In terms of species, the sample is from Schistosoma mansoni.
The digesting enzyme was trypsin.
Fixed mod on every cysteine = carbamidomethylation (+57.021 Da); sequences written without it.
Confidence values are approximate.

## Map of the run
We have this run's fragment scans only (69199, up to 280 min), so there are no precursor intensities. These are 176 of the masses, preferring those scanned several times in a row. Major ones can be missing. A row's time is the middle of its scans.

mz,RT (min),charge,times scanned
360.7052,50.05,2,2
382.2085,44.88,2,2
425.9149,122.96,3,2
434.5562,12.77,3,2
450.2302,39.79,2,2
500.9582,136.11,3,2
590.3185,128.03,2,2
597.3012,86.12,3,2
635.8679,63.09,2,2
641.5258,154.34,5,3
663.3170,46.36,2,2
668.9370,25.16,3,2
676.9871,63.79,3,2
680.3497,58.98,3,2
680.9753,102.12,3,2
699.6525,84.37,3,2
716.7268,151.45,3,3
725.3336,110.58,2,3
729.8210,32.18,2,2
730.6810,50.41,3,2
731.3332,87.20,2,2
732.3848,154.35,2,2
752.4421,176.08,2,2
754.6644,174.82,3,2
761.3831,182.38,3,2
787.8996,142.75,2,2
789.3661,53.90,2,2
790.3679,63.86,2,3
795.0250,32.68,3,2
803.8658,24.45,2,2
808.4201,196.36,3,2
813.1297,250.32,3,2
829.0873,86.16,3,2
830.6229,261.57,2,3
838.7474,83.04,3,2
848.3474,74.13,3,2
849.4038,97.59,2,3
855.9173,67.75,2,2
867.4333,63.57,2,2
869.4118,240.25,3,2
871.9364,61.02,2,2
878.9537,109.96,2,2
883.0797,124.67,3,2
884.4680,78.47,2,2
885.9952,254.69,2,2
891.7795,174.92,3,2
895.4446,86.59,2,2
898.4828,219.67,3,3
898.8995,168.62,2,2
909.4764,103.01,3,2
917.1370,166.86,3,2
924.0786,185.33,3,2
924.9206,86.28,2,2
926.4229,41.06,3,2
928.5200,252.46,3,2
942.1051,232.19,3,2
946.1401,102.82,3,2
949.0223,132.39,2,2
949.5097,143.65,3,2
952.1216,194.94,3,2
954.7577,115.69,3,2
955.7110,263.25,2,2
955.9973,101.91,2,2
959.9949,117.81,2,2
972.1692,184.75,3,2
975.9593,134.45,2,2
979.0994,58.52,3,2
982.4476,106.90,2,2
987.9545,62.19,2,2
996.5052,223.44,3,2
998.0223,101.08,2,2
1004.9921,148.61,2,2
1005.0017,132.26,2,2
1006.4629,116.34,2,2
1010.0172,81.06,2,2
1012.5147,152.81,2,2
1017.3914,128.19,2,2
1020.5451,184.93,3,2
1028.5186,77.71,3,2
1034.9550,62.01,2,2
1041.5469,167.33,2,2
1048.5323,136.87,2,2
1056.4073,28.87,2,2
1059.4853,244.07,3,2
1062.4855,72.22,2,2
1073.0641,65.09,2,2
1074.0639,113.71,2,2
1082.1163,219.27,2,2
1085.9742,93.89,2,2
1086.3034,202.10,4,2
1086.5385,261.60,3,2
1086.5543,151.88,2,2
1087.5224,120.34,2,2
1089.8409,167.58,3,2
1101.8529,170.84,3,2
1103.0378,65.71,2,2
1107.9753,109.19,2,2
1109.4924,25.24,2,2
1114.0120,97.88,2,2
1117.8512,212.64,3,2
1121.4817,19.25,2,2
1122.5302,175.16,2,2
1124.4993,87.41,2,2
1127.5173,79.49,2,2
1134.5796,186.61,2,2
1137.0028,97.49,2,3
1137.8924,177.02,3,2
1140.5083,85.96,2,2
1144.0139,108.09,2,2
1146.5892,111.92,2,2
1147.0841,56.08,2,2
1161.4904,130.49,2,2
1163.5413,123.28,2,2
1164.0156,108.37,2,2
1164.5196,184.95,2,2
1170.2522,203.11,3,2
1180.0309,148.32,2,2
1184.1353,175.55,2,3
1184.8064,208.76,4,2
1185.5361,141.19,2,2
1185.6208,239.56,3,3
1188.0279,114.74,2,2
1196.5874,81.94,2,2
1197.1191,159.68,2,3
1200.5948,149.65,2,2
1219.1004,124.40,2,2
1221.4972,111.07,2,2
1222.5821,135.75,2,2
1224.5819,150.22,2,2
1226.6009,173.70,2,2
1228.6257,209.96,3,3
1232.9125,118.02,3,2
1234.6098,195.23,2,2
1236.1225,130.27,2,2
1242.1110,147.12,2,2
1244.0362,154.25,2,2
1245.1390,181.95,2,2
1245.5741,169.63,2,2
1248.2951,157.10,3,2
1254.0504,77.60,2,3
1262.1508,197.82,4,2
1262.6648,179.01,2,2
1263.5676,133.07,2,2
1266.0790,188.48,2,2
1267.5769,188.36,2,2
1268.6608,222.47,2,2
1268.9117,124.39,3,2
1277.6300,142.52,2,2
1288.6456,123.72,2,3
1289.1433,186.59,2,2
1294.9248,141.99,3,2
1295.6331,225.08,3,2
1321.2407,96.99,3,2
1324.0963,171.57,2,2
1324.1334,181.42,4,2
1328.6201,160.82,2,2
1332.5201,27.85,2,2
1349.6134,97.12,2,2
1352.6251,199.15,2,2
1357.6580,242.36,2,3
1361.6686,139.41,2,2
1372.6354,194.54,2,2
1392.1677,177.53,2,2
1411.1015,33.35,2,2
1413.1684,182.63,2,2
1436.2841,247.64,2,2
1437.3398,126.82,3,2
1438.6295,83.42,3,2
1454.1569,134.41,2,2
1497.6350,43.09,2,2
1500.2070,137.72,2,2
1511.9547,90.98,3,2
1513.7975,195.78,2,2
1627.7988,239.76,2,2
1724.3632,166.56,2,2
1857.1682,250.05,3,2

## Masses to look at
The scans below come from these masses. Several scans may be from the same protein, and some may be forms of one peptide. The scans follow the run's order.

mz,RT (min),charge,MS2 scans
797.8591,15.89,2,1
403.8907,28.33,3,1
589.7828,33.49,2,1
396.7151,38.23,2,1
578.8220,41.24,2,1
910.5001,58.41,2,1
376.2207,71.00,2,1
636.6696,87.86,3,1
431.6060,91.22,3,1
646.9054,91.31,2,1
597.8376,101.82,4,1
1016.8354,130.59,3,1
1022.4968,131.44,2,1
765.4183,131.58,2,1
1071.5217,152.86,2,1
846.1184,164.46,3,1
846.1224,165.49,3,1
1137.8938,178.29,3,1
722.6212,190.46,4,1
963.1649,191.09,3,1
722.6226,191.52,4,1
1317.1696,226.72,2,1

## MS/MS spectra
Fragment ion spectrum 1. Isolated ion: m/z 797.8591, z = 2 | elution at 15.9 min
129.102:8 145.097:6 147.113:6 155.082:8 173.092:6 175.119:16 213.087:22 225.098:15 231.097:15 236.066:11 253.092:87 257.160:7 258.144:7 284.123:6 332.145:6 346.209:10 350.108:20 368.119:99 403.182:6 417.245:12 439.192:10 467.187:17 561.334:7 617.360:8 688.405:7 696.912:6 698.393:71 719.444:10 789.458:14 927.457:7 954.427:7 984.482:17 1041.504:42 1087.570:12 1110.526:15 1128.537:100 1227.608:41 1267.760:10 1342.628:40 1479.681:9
Match: DHDVSGGGGDHSTVVR
Certainty: 90%
From: Acetyl-CoA acetyltransferase, cytosolic (A0A5K4F2Y1)
Marked peaks: y1 at 175.119, y5 at 561.334, y6 at 698.393, y9 at 927.457, y10 at 984.482, y11 at 1041.504, y12 at 1128.537, y13 at 1227.608, y14 at 1342.628, y15 at 1479.681, b2 at 253.092, b3 at 368.119, b4 at 467.187, y2-17 at 257.160, y12-18 at 1110.526, b3-18 at 350.108, a2 at 225.098, a4 at 439.192

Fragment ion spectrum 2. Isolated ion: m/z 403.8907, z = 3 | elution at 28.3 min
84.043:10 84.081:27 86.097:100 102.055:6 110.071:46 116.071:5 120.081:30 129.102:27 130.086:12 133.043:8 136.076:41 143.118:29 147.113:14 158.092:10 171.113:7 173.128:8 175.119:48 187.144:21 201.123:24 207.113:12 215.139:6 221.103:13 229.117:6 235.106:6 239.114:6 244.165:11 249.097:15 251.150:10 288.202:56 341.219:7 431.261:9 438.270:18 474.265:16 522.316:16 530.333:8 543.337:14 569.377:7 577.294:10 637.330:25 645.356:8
Match: ILHTAPSSDIR
Certainty: 90%
From: Putative p53 regulated pa26 nuclear protein sestrin (A0A3Q0KPB5)
Marked peaks: y1 at 175.119, y2 at 288.202, y5 at 577.294, y1-17 at 158.092, immonium L/I at 86.097, immonium H at 110.071

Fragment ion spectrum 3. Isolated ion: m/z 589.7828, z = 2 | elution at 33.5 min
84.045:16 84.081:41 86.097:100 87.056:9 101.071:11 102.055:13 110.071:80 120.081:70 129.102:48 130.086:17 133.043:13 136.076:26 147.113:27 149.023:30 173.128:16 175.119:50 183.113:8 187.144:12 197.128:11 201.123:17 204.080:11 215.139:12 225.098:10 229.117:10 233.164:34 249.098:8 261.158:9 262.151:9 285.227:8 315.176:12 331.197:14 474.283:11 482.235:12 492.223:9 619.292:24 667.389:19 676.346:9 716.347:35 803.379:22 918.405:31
Match: FLDSPHSGYR
Certainty: 99%
From: Putative p53 regulated pa26 nuclear protein sestrin (A0A3Q0KPB5)
Marked peaks: y1 at 175.119, y4 at 482.235, y5 at 619.292, y6 at 716.347, y7 at 803.379, y8 at 918.405, b2 at 261.158, a2 at 233.164, internal LD-28 at 201.123, internal HS at 225.098, internal LD at 229.117, immonium L/I at 86.097, immonium H at 110.071, immonium F at 120.081, immonium Y at 136.076

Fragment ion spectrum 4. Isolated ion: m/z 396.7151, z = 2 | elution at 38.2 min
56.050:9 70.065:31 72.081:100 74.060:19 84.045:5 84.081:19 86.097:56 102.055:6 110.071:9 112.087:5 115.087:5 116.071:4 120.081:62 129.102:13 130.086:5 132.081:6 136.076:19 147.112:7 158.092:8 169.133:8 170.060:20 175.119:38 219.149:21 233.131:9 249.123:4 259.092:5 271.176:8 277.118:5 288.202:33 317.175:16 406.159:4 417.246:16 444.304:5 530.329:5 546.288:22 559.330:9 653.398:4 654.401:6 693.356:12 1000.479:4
Match: no reliable match

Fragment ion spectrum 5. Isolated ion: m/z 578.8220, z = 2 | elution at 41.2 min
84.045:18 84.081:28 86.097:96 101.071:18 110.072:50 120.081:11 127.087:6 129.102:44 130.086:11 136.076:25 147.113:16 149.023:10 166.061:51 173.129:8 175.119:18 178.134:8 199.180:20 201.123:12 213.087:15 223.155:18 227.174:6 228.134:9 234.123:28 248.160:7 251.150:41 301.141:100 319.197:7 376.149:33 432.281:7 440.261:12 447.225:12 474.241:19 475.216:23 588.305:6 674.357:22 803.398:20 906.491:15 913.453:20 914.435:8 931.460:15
Match: IHPDYVIATK
Certainty: 99%
From: Large ribosomal subunit protein eL6 (A0A5K4FBP0)
Marked peaks: y1 at 147.113, y2 at 248.160, y3 at 319.197, y4 at 432.281, y8 at 906.491, b2 at 251.150, y1-18 at 129.102, y1-17 at 130.086, a2 at 223.155, internal PDY at 376.149, internal PDYV at 475.216, internal PDYVI at 588.305, immonium K-17 at 84.081, immonium L/I at 86.097, immonium H at 110.072, immonium Y at 136.076
Likely interfering peptide: ILQESLGGNAR/2 at m/z 579.32, with y1 at 175.119, b2 at 227.174, y5 at 474.241, y7 at 674.357, y8 at 803.398, y9 at 931.460

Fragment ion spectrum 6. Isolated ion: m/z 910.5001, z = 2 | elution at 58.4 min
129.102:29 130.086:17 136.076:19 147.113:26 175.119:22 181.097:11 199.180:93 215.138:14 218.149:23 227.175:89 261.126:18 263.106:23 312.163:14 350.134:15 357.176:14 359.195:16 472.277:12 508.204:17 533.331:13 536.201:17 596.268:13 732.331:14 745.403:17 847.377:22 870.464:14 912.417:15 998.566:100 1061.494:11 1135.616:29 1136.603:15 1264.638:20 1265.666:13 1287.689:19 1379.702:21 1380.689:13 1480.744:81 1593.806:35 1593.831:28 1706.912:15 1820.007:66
Match: IIITDEHPRPDTTLAK
Certainty: 99%
From: Acetyl-CoA acetyltransferase, cytosolic (A0A5K4F2Y1)
Marked peaks: y1 at 147.113, y2 at 218.149, y5 at 533.331, y7 at 745.403, y9 at 998.566, y10 at 1135.616, y12 at 1379.702, y13 at 1480.744, y14 at 1593.831, y15 at 1706.912, b2 at 227.175, b11 at 1287.689, y1-18 at 129.102, y1-17 at 130.086, a2 at 199.180, prec at 1820.007, internal IT at 215.138

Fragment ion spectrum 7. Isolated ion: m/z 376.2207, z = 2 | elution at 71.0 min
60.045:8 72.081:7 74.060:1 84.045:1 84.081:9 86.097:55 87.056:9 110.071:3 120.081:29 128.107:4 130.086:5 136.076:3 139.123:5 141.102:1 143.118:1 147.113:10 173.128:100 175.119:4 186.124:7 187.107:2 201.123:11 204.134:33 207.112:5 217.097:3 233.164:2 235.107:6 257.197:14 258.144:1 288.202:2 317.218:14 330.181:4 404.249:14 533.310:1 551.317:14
Match: SLFSIGK
Certainty: 50%
Runners-up: SLFSLGK, 50%
From: Large ribosomal subunit protein eL6 (A0A5K4FBP0)
Marked peaks, assuming the first: y1 at 147.113, y2 at 204.134, y3 at 317.218, y4 at 404.249, y5 at 551.317, b2 at 201.123, y1-17 at 130.086, y2-18 at 186.124, y2-17 at 187.107, y5-18 at 533.310, b3-18 at 330.181, a1 at 60.045, a2 at 173.128, internal FS-28 at 207.112, internal FS-18 at 217.097, internal FS at 235.107, internal SIG at 258.144, immonium K-17 at 84.081, immonium L/I at 86.097, immonium F at 120.081

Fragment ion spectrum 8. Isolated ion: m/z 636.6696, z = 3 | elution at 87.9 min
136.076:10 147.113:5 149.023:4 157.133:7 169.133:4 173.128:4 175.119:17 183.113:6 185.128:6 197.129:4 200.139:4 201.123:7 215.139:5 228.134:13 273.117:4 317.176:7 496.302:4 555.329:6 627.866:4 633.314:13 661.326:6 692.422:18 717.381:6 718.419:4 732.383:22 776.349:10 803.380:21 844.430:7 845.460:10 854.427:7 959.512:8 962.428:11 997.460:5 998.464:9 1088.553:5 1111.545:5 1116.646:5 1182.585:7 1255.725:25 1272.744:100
Match: LNISGGAIALGHPVGCSGAR selected as M+1
Certainty: 60%
From: Acetyl-CoA acetyltransferase, cytosolic (A0A5K4F2Y1), if the peptide is right
Marked peaks: y1 at 175.119, y8 at 803.380, y10 at 997.460, b2 at 228.134, a2 at 200.139, y10 iso1 at 998.464

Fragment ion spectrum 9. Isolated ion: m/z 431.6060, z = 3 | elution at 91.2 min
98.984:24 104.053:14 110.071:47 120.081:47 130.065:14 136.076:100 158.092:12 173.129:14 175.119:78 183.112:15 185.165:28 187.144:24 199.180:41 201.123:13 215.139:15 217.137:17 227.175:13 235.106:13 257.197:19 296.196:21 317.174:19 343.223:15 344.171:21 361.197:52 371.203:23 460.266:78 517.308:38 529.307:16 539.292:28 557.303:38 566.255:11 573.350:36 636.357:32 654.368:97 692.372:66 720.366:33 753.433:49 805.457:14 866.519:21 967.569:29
Match: ILVTLVHTLQR
Certainty: 99%
From: Acetyl-CoA acetyltransferase, cytosolic (A0A5K4F2Y1)
Marked peaks: y1 at 175.119, y4 at 517.308, y5 at 654.368, y6 at 753.433, y7 at 866.519, y8 at 967.569, b2 at 227.175, y1-17 at 158.092, y5-18 at 636.357, a2 at 199.180, immonium H at 110.071

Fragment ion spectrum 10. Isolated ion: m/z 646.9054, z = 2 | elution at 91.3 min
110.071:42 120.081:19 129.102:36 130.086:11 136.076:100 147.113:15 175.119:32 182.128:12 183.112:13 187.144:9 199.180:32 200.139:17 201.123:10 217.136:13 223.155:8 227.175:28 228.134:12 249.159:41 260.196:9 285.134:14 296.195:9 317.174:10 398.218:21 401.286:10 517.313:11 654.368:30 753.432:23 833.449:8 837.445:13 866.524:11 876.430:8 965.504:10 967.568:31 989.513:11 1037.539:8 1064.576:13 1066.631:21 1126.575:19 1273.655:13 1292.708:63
The same neutral mass as scan 9, at another charge and at about the same time. Recurring here: that scan's b2, y1, y4, y5, y6, y7 and y8.
Match: ILVTLVHTLQR
Certainty: 99%
From: Acetyl-CoA acetyltransferase, cytosolic (A0A5K4F2Y1)
Marked peaks: y1 at 175.119, y4 at 517.313, y5 at 654.368, y6 at 753.432, y7 at 866.524, y8 at 967.568, y9 at 1066.631, b2 at 227.175, a2 at 199.180, immonium H at 110.071
Likely interfering peptide: QVVQSAYDIIR/2 at m/z 646.35, with b2 at 228.134, y3 at 401.286, y7 at 837.445, y8 at 965.504, y9 at 1064.576

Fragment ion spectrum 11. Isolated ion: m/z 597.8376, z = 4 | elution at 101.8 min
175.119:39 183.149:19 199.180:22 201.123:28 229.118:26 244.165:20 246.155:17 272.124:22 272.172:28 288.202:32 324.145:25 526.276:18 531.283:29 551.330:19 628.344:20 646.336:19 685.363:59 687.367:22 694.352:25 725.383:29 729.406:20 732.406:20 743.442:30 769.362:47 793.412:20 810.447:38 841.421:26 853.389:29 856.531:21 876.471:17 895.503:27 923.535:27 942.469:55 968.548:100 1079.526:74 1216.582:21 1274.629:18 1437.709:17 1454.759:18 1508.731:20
Match: AGHFINEITPIKVPAIGKEEPK
Certainty: 60%
From: Acetyl-CoA acetyltransferase, cytosolic (A0A5K4F2Y1), if the peptide is right
Marked peaks: y2 at 244.165, y6 at 687.367, y9 at 968.548, b5 at 526.276, b7 at 769.362

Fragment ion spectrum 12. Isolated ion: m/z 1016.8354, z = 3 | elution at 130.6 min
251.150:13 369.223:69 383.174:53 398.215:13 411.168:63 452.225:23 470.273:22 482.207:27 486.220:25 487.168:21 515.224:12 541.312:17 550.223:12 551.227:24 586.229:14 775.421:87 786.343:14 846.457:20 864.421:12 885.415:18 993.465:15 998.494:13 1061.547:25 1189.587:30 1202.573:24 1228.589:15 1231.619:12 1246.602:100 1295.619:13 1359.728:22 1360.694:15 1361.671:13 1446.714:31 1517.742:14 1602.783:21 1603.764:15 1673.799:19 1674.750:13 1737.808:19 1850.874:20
Match: LSLPSSVDGGWVIAGGQESM(+15.99)SQAPHATPPR
Certainty: 90%
From: Acetyl-CoA acetyltransferase, cytosolic (A0A5K4F2Y1)
Marked peaks: y3 at 369.223, y4 at 470.273, y5 at 541.312, y7 at 775.421, y8 at 846.457, y10 at 1061.547, y12 at 1295.619, y17 at 1737.808, y18 at 1850.874, y12-64 at 1231.619, y17-64 at 1673.799, internal PSSVD at 486.220

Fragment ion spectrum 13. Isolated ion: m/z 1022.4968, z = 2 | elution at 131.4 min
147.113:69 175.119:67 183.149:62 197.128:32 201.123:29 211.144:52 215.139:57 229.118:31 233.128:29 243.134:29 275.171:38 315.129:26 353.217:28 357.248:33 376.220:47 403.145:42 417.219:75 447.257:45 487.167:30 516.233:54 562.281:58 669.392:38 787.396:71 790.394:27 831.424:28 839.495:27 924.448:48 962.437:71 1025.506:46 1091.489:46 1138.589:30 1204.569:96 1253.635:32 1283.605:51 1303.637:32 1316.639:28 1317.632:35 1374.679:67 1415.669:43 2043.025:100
Match: ITADDIYNLTHGGDSNPLK
Certainty: 90%
From: Putative p53 regulated pa26 nuclear protein sestrin (A0A3Q0KPB5)
Marked peaks: y1 at 147.113, y3 at 357.248, y8 at 787.396, y9 at 924.448, y10 at 1025.506, y11 at 1138.589, y13 at 1415.669, b2 at 215.139, b5 at 516.233, b2-18 at 197.128, internal TADD at 403.145

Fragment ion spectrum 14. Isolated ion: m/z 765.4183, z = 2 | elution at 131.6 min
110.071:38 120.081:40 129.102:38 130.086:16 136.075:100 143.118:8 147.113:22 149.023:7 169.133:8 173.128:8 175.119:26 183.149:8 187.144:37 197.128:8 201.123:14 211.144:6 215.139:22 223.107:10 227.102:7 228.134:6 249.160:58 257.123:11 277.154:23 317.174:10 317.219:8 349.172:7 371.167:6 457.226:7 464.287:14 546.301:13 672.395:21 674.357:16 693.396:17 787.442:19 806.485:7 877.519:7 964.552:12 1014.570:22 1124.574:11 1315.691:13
Match: TLDSVNLLQGLSNR
Certainty: 90%
From: Putative p53 regulated pa26 nuclear protein sestrin (A0A3Q0KPB5)
Marked peaks: y1 at 175.119, y5 at 546.301, y6 at 674.357, y7 at 787.442, y9 at 1014.570, y12 at 1315.691, b2 at 215.139, b2-18 at 197.128, a2 at 187.144

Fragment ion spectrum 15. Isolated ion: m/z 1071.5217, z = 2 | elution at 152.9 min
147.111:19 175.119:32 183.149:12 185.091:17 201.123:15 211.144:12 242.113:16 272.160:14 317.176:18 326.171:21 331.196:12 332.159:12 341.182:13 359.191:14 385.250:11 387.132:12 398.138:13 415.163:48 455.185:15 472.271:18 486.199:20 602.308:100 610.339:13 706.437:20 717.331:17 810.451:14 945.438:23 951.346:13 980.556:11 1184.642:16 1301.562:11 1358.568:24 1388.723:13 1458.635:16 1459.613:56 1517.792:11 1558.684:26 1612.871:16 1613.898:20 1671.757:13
Match: STGLLLVTGPYCYN(+0.98)GCPLR
Certainty: 85%
From: Large ribosomal subunit protein eL6 (A0A5K4FBP0)
Marked peaks: y1 at 175.119, y3 at 385.250, y5 at 602.308, y6 at 717.331, y12 at 1458.635, b4 at 359.191, b5 at 472.271, b4-18 at 341.182, a4 at 331.196, internal TGL at 272.160

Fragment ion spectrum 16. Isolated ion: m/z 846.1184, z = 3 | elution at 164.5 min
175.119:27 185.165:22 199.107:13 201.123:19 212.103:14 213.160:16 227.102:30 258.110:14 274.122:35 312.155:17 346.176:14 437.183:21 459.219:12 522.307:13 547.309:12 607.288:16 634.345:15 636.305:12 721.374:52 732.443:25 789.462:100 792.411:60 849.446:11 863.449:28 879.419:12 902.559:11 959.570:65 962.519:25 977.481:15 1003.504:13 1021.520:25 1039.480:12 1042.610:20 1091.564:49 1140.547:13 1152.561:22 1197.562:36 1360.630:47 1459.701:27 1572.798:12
Match: IVGWHQAGLEPELM(+15.99)GLGPIYAIR
Certainty: 99%
From: Acetyl-CoA acetyltransferase, cytosolic (A0A5K4F2Y1)
Marked peaks: y1 at 175.119, y4 at 522.307, y6 at 732.443, y7 at 789.462, y8 at 902.559, y9 at 959.570, b2 at 213.160, b6 at 721.374, b7 at 792.411, b8 at 849.446, b9 at 962.519, b10 at 1091.564, y10-64 at 1042.610, a2 at 185.165, internal EP-28 at 199.107, internal EP at 227.102

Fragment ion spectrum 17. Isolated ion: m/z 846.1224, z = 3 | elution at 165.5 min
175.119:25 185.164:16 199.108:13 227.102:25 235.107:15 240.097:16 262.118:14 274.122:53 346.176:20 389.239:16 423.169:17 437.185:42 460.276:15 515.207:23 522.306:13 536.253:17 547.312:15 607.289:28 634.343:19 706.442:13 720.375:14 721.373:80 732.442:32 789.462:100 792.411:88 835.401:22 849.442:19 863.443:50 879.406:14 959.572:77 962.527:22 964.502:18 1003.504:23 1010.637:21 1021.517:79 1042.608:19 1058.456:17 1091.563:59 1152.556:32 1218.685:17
The same precursor as scan 16. Recurring here: that scan's b8, b9, b10, y1, y4, y6, y7 and y9.
Match: IVGWHQAGLEPELM(+15.99)GLGPIYAIR
Certainty: 90%
From: Acetyl-CoA acetyltransferase, cytosolic (A0A5K4F2Y1)
Marked peaks: y1 at 175.119, y4 at 522.306, y6 at 732.442, y7 at 789.462, y9 at 959.572, b6 at 721.373, b7 at 792.411, b8 at 849.442, b9 at 962.527, b10 at 1091.563, y10-64 at 1042.608, a2 at 185.164, internal EP-28 at 199.108, internal EP at 227.102, internal YA at 235.107

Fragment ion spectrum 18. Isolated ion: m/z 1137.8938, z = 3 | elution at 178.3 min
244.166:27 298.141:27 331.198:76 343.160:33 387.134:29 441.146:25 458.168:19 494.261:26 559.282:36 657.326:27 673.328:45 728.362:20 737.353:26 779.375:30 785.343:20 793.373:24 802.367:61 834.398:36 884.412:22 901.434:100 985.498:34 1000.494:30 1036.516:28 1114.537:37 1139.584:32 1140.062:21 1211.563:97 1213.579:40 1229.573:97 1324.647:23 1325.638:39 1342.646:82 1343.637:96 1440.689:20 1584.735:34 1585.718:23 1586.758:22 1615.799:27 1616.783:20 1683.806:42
Match: MSGCLSGLSAHQLGGQVISSVLDNVVENSNNPK
Certainty: 90%
From: Acetyl-CoA acetyltransferase, cytosolic (A0A5K4F2Y1)
Marked peaks: y2 at 244.166, y5 at 559.282, y6 at 673.328, y7 at 802.367, y8 at 901.434, y9 at 1000.494, y10 at 1114.537, y11 at 1229.573, y15 at 1615.799, b13 at 1342.646, b16 at 1584.735, b17 at 1683.806, y7-17 at 785.343, y8-17 at 884.412, y11-18 at 1211.563, y12-18 at 1324.647, y12-17 at 1325.638, internal LDN at 343.160

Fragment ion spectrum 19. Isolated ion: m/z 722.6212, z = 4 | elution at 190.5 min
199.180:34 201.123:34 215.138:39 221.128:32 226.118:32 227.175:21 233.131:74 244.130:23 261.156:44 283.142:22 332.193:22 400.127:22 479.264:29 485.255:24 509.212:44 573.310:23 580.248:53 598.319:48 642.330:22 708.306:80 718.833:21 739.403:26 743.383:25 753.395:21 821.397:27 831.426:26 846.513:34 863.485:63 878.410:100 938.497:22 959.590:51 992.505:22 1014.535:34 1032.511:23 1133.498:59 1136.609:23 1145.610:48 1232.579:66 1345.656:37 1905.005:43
Match: NHIMEHLEEVILGQVLTTSTGQNPAR
Certainty: 90%
From: Acetyl-CoA acetyltransferase, cytosolic (A0A5K4F2Y1)
Marked peaks: y6 at 642.330, y7 at 743.383, y10 at 1032.511, y11 at 1145.610, y11^2 at 573.310, b9 at 1133.498, b10 at 1232.579, b11 at 1345.656, internal NPA at 283.142

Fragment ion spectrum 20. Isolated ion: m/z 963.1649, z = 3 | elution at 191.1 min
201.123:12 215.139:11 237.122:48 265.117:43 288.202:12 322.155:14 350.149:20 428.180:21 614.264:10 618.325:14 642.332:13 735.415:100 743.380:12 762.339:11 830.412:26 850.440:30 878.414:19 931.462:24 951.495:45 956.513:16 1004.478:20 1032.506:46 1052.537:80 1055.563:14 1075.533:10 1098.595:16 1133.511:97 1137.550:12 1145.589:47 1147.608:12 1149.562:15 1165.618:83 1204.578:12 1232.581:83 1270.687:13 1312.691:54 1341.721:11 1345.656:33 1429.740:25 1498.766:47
Same neutral mass as scan 19, in a different charge state. The peaks in common include scan 19's b9, b10, b11, y6, y7, y10 and y11.
Match: NHIMEHLEEVILGQVLTTSTGQNPAR
Certainty: 90%
From: Acetyl-CoA acetyltransferase, cytosolic (A0A5K4F2Y1)
Marked peaks: y6 at 642.332, y7 at 743.380, y8 at 830.412, y9 at 931.462, y10 at 1032.506, y11 at 1145.589, y14 at 1429.740, b6 at 762.339, b9 at 1133.511, b10 at 1232.581, b11 at 1345.656, a10 at 1204.578

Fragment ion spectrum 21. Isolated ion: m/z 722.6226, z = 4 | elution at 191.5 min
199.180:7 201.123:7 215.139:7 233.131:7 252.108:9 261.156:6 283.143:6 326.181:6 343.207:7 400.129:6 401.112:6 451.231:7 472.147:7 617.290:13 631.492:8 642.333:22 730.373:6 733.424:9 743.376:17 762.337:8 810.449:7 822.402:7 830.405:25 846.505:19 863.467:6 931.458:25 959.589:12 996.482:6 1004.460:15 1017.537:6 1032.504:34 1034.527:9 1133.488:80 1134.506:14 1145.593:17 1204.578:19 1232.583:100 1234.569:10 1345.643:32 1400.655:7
The same precursor as scan 19. The peaks in common include scan 19's b9, b10, b11, y6, y7, y10 and y11.
Match: NHIMEHLEEVILGQVLTTSTGQNPAR
Certainty: 99%
From: Acetyl-CoA acetyltransferase, cytosolic (A0A5K4F2Y1)
Marked peaks: y3 at 343.207, y6 at 642.333, y7 at 743.376, y8 at 830.405, y9 at 931.458, y10 at 1032.504, y11 at 1145.593, b2 at 252.108, b6 at 762.337, b8 at 1004.460, b9 at 1133.488, b10 at 1232.583, b11 at 1345.643, b14^2 at 822.402, y3-17 at 326.181, a10 at 1204.578, internal LT at 215.139

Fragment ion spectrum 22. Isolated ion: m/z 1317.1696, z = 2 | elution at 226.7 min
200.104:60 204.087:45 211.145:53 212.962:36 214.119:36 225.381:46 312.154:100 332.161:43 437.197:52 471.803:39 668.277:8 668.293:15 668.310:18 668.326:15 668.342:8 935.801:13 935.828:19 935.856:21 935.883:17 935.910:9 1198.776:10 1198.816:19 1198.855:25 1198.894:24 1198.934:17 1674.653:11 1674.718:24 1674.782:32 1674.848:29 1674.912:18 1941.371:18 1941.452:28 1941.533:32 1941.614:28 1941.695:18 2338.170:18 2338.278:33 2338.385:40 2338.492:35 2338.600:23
Match: no peptide assigned

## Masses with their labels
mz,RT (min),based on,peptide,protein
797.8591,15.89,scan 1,DHDVSGGGGDHSTVVR,"Acetyl-CoA acetyltransferase, cytosolic (A0A5K4F2Y1)"
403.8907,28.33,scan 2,ILHTAPSSDIR,Putative p53 regulated pa26 nuclear protein sestrin (A0A3Q0KPB5)
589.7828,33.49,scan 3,FLDSPHSGYR,Putative p53 regulated pa26 nuclear protein sestrin (A0A3Q0KPB5)
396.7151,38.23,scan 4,not assigned,-
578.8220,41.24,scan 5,IHPDYVIATK,Large ribosomal subunit protein eL6 (A0A5K4FBP0)
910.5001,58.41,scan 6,IIITDEHPRPDTTLAK,"Acetyl-CoA acetyltransferase, cytosolic (A0A5K4F2Y1)"
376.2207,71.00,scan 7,SLFSIGK (I or L uncertain),Large ribosomal subunit protein eL6 (A0A5K4FBP0)
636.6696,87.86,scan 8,LNISGGAIALGHPVGCSGAR selected as M+1 (uncertain),"Acetyl-CoA acetyltransferase, cytosolic (A0A5K4F2Y1), if the peptide is right"
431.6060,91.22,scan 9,ILVTLVHTLQR,"Acetyl-CoA acetyltransferase, cytosolic (A0A5K4F2Y1)"
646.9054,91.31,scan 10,ILVTLVHTLQR,"Acetyl-CoA acetyltransferase, cytosolic (A0A5K4F2Y1)"
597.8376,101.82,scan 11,AGHFINEITPIKVPAIGKEEPK (uncertain),"Acetyl-CoA acetyltransferase, cytosolic (A0A5K4F2Y1), if the peptide is right"
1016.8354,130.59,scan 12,LSLPSSVDGGWVIAGGQESM(+15.99)SQAPHATPPR,"Acetyl-CoA acetyltransferase, cytosolic (A0A5K4F2Y1)"
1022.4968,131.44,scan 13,ITADDIYNLTHGGDSNPLK,Putative p53 regulated pa26 nuclear protein sestrin (A0A3Q0KPB5)
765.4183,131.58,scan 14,TLDSVNLLQGLSNR,Putative p53 regulated pa26 nuclear protein sestrin (A0A3Q0KPB5)
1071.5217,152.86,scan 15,STGLLLVTGPYCYN(+0.98)GCPLR,Large ribosomal subunit protein eL6 (A0A5K4FBP0)
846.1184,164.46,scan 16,IVGWHQAGLEPELM(+15.99)GLGPIYAIR,"Acetyl-CoA acetyltransferase, cytosolic (A0A5K4F2Y1)"
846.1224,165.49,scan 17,IVGWHQAGLEPELM(+15.99)GLGPIYAIR,"Acetyl-CoA acetyltransferase, cytosolic (A0A5K4F2Y1)"
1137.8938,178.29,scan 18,MSGCLSGLSAHQLGGQVISSVLDNVVENSNNPK,"Acetyl-CoA acetyltransferase, cytosolic (A0A5K4F2Y1)"
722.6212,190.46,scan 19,NHIMEHLEEVILGQVLTTSTGQNPAR,"Acetyl-CoA acetyltransferase, cytosolic (A0A5K4F2Y1)"
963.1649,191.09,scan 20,NHIMEHLEEVILGQVLTTSTGQNPAR,"Acetyl-CoA acetyltransferase, cytosolic (A0A5K4F2Y1)"
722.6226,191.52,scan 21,NHIMEHLEEVILGQVLTTSTGQNPAR,"Acetyl-CoA acetyltransferase, cytosolic (A0A5K4F2Y1)"
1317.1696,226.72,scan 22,not assigned,-

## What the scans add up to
- Scans 1, 6, 9, 10, 12, 16, 17, 18, 19, 20 and 21: 7 peptides of Acetyl-CoA acetyltransferase, cytosolic (A0A5K4F2Y1). These scans cover residues 19-51, 55-80, 115-144, 241-256, 308-330, 390-400 and 404-419 of its 441 residues. Scans 8 and 11 may belong here too.
- Scans 2, 3, 13 and 14: 4 peptides of Putative p53 regulated pa26 nuclear protein sestrin (A0A3Q0KPB5). These scans cover residues 16-29, 91-101, 265-283 and 458-467 of its 623 residues.
- Scans 5, 7 and 15: 3 peptides of Large ribosomal subunit protein eL6 (A0A5K4FBP0). These scans cover residues 1298-1316, 1318-1327 and 1416-1422 of its 1431 residues.